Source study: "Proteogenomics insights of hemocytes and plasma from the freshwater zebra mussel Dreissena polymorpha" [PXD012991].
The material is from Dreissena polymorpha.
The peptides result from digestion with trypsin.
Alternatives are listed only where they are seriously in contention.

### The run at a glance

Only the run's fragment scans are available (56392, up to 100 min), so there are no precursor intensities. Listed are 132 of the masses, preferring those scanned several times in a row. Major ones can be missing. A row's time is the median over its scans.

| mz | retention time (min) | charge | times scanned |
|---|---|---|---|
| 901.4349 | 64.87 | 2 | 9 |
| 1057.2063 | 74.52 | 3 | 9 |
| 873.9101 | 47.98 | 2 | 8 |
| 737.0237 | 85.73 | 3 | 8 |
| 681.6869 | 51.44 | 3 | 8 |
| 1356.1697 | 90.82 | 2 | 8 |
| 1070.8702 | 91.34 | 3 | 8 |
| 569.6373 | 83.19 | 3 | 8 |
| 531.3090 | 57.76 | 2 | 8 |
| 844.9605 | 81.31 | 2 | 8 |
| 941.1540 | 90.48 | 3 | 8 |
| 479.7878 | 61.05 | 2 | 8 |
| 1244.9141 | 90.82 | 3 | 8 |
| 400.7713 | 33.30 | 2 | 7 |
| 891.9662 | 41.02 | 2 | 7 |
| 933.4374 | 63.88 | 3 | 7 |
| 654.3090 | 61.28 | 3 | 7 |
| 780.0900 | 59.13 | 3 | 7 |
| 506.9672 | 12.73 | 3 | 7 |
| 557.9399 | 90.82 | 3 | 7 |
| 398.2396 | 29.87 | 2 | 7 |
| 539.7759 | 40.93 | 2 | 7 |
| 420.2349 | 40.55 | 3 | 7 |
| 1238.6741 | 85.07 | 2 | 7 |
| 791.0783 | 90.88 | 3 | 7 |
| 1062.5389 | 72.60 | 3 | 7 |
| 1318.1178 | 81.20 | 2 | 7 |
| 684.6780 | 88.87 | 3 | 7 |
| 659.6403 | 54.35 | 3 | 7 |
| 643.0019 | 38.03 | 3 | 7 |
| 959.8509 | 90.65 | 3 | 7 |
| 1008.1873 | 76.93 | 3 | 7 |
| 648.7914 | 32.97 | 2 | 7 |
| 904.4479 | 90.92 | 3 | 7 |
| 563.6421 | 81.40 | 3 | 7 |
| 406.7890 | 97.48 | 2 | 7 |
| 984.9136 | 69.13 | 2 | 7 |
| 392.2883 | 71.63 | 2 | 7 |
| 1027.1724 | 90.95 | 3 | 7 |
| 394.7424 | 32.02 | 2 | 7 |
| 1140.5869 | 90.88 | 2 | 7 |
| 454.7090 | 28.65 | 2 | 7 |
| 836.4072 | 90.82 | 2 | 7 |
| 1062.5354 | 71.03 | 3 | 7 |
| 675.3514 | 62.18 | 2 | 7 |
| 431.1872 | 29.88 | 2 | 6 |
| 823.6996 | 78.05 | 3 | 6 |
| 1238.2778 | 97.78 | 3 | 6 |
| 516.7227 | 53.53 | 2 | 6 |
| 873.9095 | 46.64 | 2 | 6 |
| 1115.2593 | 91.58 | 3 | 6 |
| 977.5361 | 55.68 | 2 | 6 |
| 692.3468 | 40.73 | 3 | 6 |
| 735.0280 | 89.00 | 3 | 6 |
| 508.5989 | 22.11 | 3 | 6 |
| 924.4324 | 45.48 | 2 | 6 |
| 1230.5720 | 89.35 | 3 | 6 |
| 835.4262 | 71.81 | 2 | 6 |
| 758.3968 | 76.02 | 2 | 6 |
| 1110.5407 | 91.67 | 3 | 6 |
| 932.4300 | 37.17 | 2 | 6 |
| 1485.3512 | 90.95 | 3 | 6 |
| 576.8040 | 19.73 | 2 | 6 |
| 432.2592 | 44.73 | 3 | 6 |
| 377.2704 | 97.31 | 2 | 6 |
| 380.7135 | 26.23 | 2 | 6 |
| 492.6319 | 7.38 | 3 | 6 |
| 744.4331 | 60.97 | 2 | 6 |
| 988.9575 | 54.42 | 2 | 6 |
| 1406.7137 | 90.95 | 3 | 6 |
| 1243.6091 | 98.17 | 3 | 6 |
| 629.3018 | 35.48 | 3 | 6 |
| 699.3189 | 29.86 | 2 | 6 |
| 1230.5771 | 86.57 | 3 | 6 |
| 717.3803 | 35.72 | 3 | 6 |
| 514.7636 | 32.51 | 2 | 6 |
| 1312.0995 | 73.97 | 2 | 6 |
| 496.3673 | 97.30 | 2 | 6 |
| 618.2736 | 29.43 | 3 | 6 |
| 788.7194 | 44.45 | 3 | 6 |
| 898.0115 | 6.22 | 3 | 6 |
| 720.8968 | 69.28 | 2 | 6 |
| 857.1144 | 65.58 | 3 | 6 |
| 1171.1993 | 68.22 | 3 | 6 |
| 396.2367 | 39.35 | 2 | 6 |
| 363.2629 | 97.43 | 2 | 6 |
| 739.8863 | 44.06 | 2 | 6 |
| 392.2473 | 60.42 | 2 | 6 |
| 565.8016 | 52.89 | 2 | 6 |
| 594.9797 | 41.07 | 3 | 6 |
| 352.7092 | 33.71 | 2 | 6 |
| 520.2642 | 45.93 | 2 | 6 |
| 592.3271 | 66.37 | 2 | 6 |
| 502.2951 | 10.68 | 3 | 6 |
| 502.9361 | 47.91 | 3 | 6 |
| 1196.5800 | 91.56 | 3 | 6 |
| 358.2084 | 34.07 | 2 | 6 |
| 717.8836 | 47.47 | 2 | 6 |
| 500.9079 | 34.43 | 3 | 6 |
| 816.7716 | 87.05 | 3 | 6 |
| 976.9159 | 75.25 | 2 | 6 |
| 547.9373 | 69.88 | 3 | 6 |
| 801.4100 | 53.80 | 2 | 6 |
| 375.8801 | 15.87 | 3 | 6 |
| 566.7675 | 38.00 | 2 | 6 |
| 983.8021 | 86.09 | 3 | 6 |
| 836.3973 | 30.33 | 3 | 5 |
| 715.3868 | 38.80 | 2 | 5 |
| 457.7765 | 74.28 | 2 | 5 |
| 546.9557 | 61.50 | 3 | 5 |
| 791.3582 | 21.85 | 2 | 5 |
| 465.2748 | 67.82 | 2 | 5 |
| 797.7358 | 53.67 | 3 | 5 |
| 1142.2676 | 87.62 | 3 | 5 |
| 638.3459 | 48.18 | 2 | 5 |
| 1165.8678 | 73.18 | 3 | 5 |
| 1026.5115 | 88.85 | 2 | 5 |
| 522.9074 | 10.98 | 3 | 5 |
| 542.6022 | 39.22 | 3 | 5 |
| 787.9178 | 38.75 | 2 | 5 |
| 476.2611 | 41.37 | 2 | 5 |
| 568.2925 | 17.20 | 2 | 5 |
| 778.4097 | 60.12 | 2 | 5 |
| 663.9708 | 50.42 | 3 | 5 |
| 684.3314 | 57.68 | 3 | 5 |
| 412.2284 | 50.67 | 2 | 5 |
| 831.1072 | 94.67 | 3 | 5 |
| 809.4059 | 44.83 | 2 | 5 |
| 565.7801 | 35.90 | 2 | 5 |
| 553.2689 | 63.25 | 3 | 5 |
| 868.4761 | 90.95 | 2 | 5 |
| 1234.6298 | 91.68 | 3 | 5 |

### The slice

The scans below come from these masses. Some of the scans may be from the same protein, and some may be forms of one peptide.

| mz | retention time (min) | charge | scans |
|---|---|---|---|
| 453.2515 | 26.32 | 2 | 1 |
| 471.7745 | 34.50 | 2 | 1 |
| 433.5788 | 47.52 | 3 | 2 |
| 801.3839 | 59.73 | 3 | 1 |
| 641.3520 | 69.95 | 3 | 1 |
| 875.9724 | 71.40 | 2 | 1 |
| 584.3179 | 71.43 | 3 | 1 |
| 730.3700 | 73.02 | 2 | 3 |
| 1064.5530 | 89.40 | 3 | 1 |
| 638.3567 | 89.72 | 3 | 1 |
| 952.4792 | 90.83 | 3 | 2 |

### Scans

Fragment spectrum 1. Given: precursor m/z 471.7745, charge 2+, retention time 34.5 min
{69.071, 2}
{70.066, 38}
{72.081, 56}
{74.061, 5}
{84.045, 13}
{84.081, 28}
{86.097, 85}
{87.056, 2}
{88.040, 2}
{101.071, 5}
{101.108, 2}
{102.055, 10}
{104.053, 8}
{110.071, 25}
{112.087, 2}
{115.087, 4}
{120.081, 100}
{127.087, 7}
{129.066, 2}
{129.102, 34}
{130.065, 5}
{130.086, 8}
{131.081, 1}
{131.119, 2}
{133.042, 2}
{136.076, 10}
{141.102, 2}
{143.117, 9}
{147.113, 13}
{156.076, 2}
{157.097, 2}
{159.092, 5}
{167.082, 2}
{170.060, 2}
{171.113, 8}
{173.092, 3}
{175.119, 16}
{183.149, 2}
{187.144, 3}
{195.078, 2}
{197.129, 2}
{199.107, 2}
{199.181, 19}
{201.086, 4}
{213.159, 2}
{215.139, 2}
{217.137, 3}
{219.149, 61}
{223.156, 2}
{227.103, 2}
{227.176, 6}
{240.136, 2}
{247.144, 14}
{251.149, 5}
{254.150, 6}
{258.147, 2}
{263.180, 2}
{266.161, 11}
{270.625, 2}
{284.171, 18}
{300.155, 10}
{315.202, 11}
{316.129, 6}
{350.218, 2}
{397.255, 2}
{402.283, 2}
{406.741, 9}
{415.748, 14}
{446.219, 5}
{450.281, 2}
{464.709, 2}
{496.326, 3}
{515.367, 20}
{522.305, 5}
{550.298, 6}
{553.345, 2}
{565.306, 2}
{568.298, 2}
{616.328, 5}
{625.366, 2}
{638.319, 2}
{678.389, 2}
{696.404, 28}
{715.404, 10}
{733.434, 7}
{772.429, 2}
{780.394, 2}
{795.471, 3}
Assigned peaks:
* 147.113 = y1 +K
* 284.171 = y2 +H
* 397.255 = y3 +L
* 496.326 = y4 +V
* 625.366 = y5 +E
* 696.404 = y6 +A
* 795.471 = y7 +V
* 247.144 = b2 +FV
* 129.102 = y1-18
* 130.086 = y1-17
* 266.161 = y2-18
* 678.389 = y6-18
* 219.149 = a2
* 143.117 = internal-VA-28
* 171.113 = internal-VA
* 173.092 = internal-AE-28
* 201.086 = internal-AE
* 213.159 = internal-VL
* 223.156 = internal-LH-28
* 251.149 = internal-LH
* 300.155 = internal-VAE
* 350.218 = internal-VLH
* 72.081 = Imm-V
* 84.045 = Imm-E-18
* 84.081 = Imm-K-17
* 86.097 = Imm-L/I
* 101.108 = Imm-K
* 102.055 = Imm-E
* 110.071 = Imm-H
* 120.081 = Imm-F
Likeliest peptide: FVAEVLHK (0.99)

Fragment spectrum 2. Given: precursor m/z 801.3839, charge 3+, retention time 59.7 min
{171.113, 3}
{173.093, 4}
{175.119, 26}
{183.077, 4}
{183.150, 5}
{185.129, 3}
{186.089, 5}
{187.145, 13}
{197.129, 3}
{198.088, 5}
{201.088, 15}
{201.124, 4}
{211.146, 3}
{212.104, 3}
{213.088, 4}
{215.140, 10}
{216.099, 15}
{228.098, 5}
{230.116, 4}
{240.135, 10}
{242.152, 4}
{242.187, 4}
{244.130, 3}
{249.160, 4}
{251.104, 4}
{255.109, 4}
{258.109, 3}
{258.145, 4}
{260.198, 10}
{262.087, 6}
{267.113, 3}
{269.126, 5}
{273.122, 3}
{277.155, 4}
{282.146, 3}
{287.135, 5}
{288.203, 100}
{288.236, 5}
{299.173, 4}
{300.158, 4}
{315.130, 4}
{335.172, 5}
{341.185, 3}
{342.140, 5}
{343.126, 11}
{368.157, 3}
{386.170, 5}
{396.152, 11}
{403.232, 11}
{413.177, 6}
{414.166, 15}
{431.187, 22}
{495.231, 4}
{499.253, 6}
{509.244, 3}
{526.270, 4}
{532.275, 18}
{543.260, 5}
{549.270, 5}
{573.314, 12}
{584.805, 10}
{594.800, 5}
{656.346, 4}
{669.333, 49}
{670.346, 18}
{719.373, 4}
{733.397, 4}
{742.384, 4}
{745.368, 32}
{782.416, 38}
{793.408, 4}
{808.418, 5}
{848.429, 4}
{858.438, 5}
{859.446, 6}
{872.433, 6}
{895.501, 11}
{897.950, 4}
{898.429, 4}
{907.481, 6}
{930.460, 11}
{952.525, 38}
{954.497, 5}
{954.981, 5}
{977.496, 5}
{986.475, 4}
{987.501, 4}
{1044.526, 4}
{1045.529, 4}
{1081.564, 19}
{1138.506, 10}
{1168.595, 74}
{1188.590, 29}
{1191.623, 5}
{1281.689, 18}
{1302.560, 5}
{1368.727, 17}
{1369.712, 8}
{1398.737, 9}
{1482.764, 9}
Assigned peaks:
* 175.119 = y1 +R
* 288.203 = y2 +L
* 403.232 = y3 +D
* 532.275 = y4 +E
* 669.333 = y5 +H
* 335.172 = y5^2
* 782.416 = y6 +I
* 895.501 = y7 +I
* 952.525 = y8 +G
* 1081.564 = y9 +E
* 1168.595 = y10 +S
* 584.805 = y10^2
* 1281.689 = y11 +I
* 1368.727 = y12 +S
* 1482.764 = y13 +N
* 872.433 = y15^2 +NM[Oxidation]
* 986.475 = y17^2 +LD
* 431.187 = b5
* 228.098 = b3-18
* 342.140 = b4-18
* 343.126 = b4-17
* 413.177 = b5-18
* 414.166 = b5-17
* 526.270 = b6-18
* 171.113 = internal-GI
* 185.129 = internal-AL
* 186.089 = internal-NA
* 198.088 = internal-TN-18
* 201.124 = internal-SI
* 216.099 = internal-TN
* 255.109 = internal-GTN-18
* 262.087 = internal-NM[Oxidation]
* 269.126 = internal-TNA-18
* 273.122 = internal-GTN
* 287.135 = internal-TNA
* 299.173 = internal-NAL
* 300.158 = internal-ALD
Likeliest peptide: SGTNALDNM[Oxidation]NSISEGIIHEDLR (0.99)

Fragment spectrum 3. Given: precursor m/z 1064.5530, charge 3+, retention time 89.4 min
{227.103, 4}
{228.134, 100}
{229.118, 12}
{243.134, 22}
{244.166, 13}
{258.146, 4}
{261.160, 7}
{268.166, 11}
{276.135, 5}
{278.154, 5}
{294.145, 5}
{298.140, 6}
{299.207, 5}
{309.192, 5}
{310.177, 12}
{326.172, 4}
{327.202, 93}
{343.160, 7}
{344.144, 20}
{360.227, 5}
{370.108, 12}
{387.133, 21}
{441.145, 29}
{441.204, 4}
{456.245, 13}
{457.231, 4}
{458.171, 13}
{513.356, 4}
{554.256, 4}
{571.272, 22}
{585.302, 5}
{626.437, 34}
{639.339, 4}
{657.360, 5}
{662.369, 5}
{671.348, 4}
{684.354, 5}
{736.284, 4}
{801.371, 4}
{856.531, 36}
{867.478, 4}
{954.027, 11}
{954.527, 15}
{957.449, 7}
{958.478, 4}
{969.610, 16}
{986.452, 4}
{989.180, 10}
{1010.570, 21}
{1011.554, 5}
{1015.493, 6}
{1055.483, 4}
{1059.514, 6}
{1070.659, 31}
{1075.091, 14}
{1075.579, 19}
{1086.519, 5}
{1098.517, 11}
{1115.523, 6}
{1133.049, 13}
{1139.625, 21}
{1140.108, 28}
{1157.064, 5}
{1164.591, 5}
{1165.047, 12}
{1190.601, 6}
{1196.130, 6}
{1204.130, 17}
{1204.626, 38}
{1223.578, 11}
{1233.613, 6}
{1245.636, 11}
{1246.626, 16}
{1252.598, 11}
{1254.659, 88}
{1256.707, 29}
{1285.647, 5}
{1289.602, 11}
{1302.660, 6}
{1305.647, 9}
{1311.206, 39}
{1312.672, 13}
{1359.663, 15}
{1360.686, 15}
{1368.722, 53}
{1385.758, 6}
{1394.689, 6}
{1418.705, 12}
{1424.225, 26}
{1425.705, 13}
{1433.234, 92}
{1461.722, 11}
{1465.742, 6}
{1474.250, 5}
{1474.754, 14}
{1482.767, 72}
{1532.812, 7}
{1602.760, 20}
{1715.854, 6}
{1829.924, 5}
Assigned peaks:
* 244.166 = y2 +PK
* 513.356 = y4 +RL
* 626.437 = y5 +I
* 856.531 = y7 +TE
* 969.610 = y8 +I
* 1070.659 = y9 +T
* 1256.707 = y11 +GE
* 1385.758 = y12 +E
* 1532.812 = y13 +F
* 954.027 = y16^2 +RAF
* 1010.570 = y17^2 +I
* 1075.091 = y18^2 +E
* 1139.625 = y19^2 +E
* 1204.130 = y20^2 +E
* 1254.659 = y21^2 +T
* 1311.206 = y22^2 +I
* 1368.722 = y23^2 +D
* 1433.234 = y24^2 +E
* 1482.767 = y25^2 +V
* 228.134 = b2 +NL
* 327.202 = b3 +V
* 456.245 = b4 +E
* 571.272 = b5 +D
* 684.354 = b6 +I
* 1474.754 = b25^2
* 1245.636 = y21-18^2
* 1302.660 = y22-17^2
* 1424.225 = y24-18^2
* 1474.250 = y25-17^2
* 309.192 = b3-18
* 310.177 = b3-17
* 554.256 = b5-17
* 1465.742 = b25-18^2
* 299.207 = a3
* 229.118 = internal-VE
* 243.134 = internal-EI
* 344.144 = internal-VED
* 457.231 = internal-LVED
* 954.527 = y16^2 13C
* 1204.626 = y20^2 13C
Likeliest peptide: NLVEDITEEEIRAFFEGETITEIRLPK (0.99)

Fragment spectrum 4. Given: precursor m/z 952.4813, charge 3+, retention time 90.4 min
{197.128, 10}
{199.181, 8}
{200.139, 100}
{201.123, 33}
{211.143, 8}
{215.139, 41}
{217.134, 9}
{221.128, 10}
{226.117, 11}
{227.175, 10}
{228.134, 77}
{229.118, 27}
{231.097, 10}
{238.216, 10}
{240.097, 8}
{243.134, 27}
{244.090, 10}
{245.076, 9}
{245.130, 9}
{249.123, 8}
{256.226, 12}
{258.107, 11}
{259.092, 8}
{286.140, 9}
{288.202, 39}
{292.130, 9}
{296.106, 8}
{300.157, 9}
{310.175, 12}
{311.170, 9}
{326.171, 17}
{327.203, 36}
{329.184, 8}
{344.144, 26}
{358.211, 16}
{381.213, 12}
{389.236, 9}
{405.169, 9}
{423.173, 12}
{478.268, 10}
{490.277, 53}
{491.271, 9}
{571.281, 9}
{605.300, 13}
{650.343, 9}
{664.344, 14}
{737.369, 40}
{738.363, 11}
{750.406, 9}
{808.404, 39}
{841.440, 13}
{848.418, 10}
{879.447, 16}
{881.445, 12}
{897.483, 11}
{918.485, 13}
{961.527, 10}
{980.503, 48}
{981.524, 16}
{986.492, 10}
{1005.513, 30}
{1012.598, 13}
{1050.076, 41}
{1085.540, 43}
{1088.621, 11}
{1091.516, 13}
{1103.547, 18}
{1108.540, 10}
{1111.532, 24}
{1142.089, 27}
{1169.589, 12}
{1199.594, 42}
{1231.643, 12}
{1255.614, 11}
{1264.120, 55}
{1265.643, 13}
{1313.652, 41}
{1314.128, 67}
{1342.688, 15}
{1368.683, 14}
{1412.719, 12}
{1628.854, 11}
Assigned peaks:
* 288.202 = y2 +IR
* 918.485 = y8
* 1412.719 = y12
* 841.440 = y14^2 +IR
* 1085.540 = y18^2
* 1142.089 = y19^2 +I
* 1199.594 = y20^2 +D
* 1264.120 = y21^2 +E
* 1313.652 = y22^2 +V
* 228.134 = b2 +NL
* 327.203 = b3 +V
* 571.281 = b5 +ED
* 1255.614 = y21-17^2
* 310.175 = b3-17
* 200.139 = a2
* 344.144 = internal-VED
Likeliest peptide: NLVEDITEEEIRAFFEGETITEIR isolated at M+2 (0.90)

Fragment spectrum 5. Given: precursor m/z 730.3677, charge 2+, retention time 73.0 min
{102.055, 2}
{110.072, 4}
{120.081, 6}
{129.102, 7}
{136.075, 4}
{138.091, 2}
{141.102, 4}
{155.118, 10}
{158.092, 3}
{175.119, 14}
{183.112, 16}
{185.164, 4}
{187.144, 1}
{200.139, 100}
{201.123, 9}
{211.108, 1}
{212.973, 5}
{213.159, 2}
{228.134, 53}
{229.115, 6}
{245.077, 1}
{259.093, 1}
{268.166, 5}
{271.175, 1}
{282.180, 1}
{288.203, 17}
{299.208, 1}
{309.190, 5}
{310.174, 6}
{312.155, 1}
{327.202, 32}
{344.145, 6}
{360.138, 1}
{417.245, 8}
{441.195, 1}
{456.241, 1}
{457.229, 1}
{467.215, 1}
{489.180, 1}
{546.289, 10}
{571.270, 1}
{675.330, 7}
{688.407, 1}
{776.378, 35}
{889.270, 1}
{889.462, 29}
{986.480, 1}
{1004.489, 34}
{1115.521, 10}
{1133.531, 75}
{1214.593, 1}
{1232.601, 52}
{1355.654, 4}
Against scan 3, this peptide measures about 1731.92 Da lighter. The peaks in common include that scan's b2, b3, b4 and b5.
Assigned peaks:
* 175.119 = y1 +R
* 288.203 = y2 +I
* 417.245 = y3 +E
* 546.289 = y4 +E
* 675.330 = y5 +E
* 776.378 = y6 +T
* 889.462 = y7 +I
* 1004.489 = y8 +D
* 1133.531 = y9 +E
* 1232.601 = y10 +V
* 228.134 = b2 +NL
* 327.202 = b3 +V
* 456.241 = b4 +E
* 571.270 = b5 +D
* 158.092 = y1-17
* 271.175 = y2-17
* 986.480 = y8-18
* 1115.521 = y9-18
* 1214.593 = y10-18
* 211.108 = b2-17
* 309.190 = b3-18
* 310.174 = b3-17
* 200.139 = a2
* 299.208 = a3
* 185.164 = internal-LV-28
* 213.159 = internal-LV
* 245.077 = internal-ED
* 259.093 = internal-EE
* 344.145 = internal-VED
* 360.138 = internal-TEE
* 457.229 = internal-LVED
* 489.180 = internal-TEEE
* 102.055 = Imm-E
Likeliest peptide: NLVEDITEEEIR (0.99)

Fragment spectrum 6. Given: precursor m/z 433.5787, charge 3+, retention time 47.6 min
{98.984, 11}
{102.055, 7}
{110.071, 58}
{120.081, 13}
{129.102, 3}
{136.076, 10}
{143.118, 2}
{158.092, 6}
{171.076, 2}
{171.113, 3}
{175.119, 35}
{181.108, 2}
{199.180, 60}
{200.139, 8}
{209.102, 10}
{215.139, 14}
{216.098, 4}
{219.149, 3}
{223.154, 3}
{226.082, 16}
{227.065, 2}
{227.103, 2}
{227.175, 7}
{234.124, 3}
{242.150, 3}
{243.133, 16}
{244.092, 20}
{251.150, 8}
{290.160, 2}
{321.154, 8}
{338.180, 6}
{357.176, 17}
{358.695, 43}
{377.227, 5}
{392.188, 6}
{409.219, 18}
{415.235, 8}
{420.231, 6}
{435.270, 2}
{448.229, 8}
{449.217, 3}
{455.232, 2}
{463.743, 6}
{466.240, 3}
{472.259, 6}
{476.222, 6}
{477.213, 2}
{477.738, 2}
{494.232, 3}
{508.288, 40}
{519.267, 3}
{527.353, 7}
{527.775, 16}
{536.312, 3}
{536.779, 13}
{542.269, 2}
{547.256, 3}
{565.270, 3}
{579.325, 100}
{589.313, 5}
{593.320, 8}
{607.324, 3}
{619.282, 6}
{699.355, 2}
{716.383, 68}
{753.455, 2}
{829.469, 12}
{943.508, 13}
Assigned peaks: no assignments
Likeliest peptide: unknown

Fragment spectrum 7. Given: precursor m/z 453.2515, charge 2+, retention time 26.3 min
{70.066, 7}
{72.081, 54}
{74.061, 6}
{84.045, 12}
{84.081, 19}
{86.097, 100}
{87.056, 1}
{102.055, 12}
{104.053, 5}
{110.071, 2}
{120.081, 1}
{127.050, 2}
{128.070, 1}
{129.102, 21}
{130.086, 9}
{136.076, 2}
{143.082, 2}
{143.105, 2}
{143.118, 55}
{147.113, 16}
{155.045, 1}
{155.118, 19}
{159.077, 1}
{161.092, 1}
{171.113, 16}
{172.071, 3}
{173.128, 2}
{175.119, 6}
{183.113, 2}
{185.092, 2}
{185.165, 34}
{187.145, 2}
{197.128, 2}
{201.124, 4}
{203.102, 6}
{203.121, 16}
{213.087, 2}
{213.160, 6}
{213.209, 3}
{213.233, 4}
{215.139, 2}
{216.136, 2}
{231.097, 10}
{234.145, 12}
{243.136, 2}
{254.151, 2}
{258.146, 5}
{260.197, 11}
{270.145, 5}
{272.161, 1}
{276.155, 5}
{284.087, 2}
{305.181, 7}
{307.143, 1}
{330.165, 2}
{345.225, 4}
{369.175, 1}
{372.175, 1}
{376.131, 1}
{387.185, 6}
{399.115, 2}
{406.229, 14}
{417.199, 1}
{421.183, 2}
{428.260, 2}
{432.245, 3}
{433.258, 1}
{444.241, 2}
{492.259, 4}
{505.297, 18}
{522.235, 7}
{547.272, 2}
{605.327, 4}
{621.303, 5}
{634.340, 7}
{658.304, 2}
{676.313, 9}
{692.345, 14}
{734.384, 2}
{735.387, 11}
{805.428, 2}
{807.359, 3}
Assigned peaks:
* 147.113 = y1 +K
* 234.145 = y2 +S
* 305.181 = y3 +A
* 406.229 = y4 +T
* 505.297 = y5 +V
* 634.340 = y6 +E
* 735.387 = y7 +T
* 171.113 = b2 +GL
* 272.161 = b3 +T
* 129.102 = y1-18
* 130.086 = y1-17
* 216.136 = y2-18
* 254.151 = b3-18
* 143.118 = a2
* 444.241 = p-18^2
* 159.077 = internal-AS
* 173.128 = internal-VT-28
* 183.113 = internal-VT-18
* 187.145 = internal-LT-28
* 197.128 = internal-LT-18
* 201.124 = internal-VT
* 203.102 = internal-TE-28
* 213.087 = internal-TE-18
* 215.139 = internal-LT
* 231.097 = internal-TE
* 330.165 = internal-TEV
* 72.081 = Imm-V
* 74.061 = Imm-T
* 84.045 = Imm-E-18
* 84.081 = Imm-K-17
* 86.097 = Imm-L/I
* 102.055 = Imm-E
Likeliest peptide: GLTEVTASK (0.99)
Probable second peptide in the scan: VMEDGDLK [z=2] - y2 260.197, y4 432.245, y5 547.272, y6 676.313, y7 807.359

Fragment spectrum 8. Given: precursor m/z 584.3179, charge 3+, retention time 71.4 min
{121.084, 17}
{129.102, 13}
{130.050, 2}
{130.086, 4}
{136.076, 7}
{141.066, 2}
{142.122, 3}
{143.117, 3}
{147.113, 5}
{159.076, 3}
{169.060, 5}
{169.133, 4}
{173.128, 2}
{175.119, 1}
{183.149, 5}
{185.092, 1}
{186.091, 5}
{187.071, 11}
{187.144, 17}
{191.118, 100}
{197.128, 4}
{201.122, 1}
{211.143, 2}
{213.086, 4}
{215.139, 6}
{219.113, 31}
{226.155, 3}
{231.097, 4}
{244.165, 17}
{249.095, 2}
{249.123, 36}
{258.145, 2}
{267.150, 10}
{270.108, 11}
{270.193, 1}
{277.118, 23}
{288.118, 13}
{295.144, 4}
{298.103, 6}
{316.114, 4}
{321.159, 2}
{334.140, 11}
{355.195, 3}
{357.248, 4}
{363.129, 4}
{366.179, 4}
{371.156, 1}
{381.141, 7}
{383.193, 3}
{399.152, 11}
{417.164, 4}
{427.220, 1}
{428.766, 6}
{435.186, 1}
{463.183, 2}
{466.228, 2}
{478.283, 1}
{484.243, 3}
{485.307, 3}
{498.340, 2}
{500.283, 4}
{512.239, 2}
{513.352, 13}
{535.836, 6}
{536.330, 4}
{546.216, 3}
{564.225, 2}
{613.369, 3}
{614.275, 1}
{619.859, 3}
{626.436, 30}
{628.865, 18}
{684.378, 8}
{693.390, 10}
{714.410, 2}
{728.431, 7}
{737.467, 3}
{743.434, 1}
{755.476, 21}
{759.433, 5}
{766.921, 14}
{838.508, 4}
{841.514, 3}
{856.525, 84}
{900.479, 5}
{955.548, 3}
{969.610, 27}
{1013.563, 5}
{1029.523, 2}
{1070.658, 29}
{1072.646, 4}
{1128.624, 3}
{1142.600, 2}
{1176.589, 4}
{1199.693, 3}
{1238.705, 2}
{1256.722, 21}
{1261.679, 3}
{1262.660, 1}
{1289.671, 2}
Relative to scan 3, this peptide measures about 1440.71 Da lighter. The peaks in common include that scan's y2, y4, y5, y7, y8, y9 and y11.
Assigned peaks:
* 147.113 = y1 +K
* 244.165 = y2 +P
* 357.248 = y3 +L
* 513.352 = y4 +R
* 626.436 = y5 +I
* 755.476 = y6 +E
* 856.525 = y7 +T
* 428.766 = y7^2
* 969.610 = y8 +I
* 485.307 = y8^2
* 1070.658 = y9 +T
* 535.836 = y9^2
* 1199.693 = y10 +E
* 1256.722 = y11 +G
* 628.865 = y11^2
* 693.390 = y12^2 +E
* 766.921 = y13^2 +F
* 219.113 = b2 +AF
* 366.179 = b3 +F
* 129.102 = y1-18
* 130.086 = y1-17
* 226.155 = y2-18
* 737.467 = y6-18
* 838.508 = y7-18
* 1238.705 = y11-18
* 619.859 = y11-18^2
* 684.378 = y12-18^2
* 191.118 = a2
* 159.076 = internal-EG-28
* 169.060 = internal-EG-18
* 183.149 = internal-LP-28
* 187.071 = internal-EG
* 187.144 = internal-TI-28
* 197.128 = internal-TI-18
* 211.143 = internal-LP
* 213.086 = internal-ET-18
* 215.139 = internal-TI
* 231.097 = internal-ET
* 249.123 = internal-FE-28
* 267.150 = internal-FF-28
* 270.108 = internal-GET-18
* 270.193 = internal-IR
* 277.118 = internal-FE
* 288.118 = internal-GET
* 295.144 = internal-FF
* 298.103 = internal-EGE-18
* 316.114 = internal-EGE
* 334.140 = internal-FEG
* 417.164 = internal-EGET
* 463.183 = internal-FEGE
* 500.283 = internal-TEIR
Likeliest peptide: AFFEGETITEIRLPK (0.99)

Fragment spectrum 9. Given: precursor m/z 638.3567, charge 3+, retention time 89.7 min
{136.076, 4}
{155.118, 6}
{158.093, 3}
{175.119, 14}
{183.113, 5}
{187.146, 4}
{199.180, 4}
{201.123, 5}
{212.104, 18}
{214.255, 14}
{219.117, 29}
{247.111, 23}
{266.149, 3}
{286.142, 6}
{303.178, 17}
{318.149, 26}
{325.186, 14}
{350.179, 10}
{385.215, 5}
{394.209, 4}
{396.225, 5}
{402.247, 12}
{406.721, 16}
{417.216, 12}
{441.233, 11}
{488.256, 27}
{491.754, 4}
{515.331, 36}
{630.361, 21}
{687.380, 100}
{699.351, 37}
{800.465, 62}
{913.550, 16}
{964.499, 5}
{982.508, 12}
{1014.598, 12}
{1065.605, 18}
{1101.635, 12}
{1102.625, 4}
Assigned peaks:
* 175.119 = y1 +R
* 303.178 = y3 +GA
* 402.247 = y4 +V
* 515.331 = y5 +L
* 630.361 = y6 +D
* 687.380 = y7 +G
* 800.465 = y8 +I
* 913.550 = y9 +L
* 1014.598 = y10 +T
* 1101.635 = y11 +S
* 247.111 = b2 +M[Oxidation]V
* 318.149 = b3 +A
* 417.216 = b4 +V
* 488.256 = b5 +A
* 699.351 = b7 +PN
* 158.093 = y1-17
* 183.113 = b2-64
* 982.508 = b10-18
* 219.117 = a2
* 201.123 = internal-LS
* 212.104 = internal-PN
* 286.142 = internal-IGD
* 325.186 = internal-PNL
* 396.225 = internal-APNL
Likeliest peptide: M[Oxidation]VAVAPNLSTLIGDLVGAR (0.99)

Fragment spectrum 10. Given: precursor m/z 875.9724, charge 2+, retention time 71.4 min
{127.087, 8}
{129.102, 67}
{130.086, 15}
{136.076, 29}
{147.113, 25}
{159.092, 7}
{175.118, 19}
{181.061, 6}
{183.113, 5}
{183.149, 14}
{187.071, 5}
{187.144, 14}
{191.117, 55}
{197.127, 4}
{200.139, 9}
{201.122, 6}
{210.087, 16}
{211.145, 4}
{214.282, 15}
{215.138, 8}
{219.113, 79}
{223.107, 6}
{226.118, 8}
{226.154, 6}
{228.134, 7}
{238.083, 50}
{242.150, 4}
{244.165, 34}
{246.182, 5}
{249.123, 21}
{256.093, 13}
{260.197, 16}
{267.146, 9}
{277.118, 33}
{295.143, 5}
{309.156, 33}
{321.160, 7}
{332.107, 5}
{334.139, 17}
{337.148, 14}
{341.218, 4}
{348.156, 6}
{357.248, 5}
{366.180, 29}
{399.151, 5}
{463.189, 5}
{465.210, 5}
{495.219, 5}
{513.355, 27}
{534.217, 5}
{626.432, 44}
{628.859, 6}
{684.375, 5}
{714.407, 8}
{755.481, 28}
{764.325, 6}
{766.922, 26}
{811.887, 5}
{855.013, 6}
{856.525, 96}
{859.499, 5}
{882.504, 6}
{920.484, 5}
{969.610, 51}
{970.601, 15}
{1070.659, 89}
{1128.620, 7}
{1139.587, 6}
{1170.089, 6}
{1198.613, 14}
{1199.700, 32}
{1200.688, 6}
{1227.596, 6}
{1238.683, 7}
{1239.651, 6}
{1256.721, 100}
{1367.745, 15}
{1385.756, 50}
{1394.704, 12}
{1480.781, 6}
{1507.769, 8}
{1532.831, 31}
Same neutral mass as scan 8, at another charge and at about the same time. The peaks in common include scan 8's y6, y7, y8, y9, y10, y11, y11^2 and y13^2.
Assigned peaks:
* 147.113 = y1 +K
* 244.165 = y2 +P
* 357.248 = y3 +L
* 513.355 = y4 +R
* 626.432 = y5 +I
* 755.481 = y6 +E
* 856.525 = y7 +T
* 969.610 = y8 +I
* 1070.659 = y9 +T
* 1199.700 = y10 +E
* 1256.721 = y11 +G
* 628.859 = y11^2
* 1385.756 = y12 +E
* 1532.831 = y13 +F
* 766.922 = y13^2
* 219.113 = b2 +AF
* 366.180 = b3 +F
* 495.219 = b4 +E
* 1394.704 = b12
* 1507.769 = b13 +L
* 129.102 = y1-18
* 130.086 = y1-17
* 226.154 = y2-18
* 1367.745 = y12-18
* 684.375 = y12-18^2
* 764.325 = b7-18
* 191.117 = a2
* 183.149 = internal-LP-28
* 187.071 = internal-EG
* 187.144 = internal-TI-28
* 197.127 = internal-TI-18
* 211.145 = internal-LP
* 215.138 = internal-TI
* 249.123 = internal-FE-28
* 277.118 = internal-FE
* 295.143 = internal-FF
* 334.139 = internal-FEG
Likeliest peptide: AFFEGETITEIRLPK (0.99)

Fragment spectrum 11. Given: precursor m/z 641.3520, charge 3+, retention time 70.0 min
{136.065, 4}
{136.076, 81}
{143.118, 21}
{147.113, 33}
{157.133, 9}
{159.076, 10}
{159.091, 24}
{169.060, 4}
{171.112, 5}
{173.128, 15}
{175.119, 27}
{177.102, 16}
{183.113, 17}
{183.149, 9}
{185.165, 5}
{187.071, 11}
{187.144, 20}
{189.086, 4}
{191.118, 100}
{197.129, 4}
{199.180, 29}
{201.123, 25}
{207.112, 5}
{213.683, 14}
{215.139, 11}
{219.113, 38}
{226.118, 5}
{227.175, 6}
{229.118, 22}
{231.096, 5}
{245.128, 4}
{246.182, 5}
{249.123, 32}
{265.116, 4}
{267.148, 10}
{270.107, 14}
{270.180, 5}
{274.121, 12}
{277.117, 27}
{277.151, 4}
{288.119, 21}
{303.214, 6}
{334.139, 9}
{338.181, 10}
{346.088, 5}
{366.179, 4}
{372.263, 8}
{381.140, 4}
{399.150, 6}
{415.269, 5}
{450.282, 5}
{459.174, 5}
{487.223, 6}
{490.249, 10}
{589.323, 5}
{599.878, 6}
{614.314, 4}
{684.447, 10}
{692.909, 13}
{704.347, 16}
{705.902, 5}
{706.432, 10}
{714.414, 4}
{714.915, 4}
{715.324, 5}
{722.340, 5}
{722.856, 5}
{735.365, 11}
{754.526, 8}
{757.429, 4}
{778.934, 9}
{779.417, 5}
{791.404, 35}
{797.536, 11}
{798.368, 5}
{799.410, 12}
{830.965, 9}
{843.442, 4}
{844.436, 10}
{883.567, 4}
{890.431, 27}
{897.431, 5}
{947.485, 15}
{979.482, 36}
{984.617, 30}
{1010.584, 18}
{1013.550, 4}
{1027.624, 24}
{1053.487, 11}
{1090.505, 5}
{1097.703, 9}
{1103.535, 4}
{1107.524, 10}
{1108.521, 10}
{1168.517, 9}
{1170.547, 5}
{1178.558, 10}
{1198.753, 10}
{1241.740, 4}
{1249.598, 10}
Assigned peaks: no assignments
Likeliest peptide: no confident match

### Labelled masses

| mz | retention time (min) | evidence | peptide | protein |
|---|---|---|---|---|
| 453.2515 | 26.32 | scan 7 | GLTEVTASK | Nucleolar protein 56 (A0A9D4IVS5) |
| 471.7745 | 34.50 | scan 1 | FVAEVLHK | Nuclear cap-binding protein subunit 1 (A0A9D4DB79) |
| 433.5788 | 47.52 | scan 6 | unlabelled | - |
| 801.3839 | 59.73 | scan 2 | SGTNALDNM[Oxidation]NSISEGIIHEDLR | Nucleolar protein 56 (A0A9D4IVS5) |
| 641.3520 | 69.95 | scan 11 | unlabelled | - |
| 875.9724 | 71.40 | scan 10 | AFFEGETITEIRLPK | RRM domain-containing protein (A0A9D4M8J5) |
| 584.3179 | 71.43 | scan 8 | AFFEGETITEIRLPK | RRM domain-containing protein (A0A9D4M8J5) |
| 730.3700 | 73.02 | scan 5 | NLVEDITEEEIR | RRM domain-containing protein (A0A9D4M8J5) |
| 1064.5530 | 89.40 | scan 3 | NLVEDITEEEIRAFFEGETITEIRLPK | RRM domain-containing protein (A0A9D4M8J5) |
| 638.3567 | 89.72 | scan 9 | M[Oxidation]VAVAPNLSTLIGDLVGAR | Nucleolar protein 56 (A0A9D4IVS5) |
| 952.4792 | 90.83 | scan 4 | NLVEDITEEEIRAFFEGETITEIR isolated at M+2 | RRM domain-containing protein (A0A9D4M8J5) |

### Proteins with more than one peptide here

- Scans 2, 7 and 9: 3 peptides of Nucleolar protein 56 (DPMN_168281, A0A9D4IVS5). These scans cover residues 57-78, 138-146 and 292-310 of its 538 residues.
- Scans 3, 4, 5, 8 and 10: 4 peptides of RRM domain-containing protein (DPMN_035063, A0A9D4M8J5). These scans cover residues 96-122 of its 352 residues.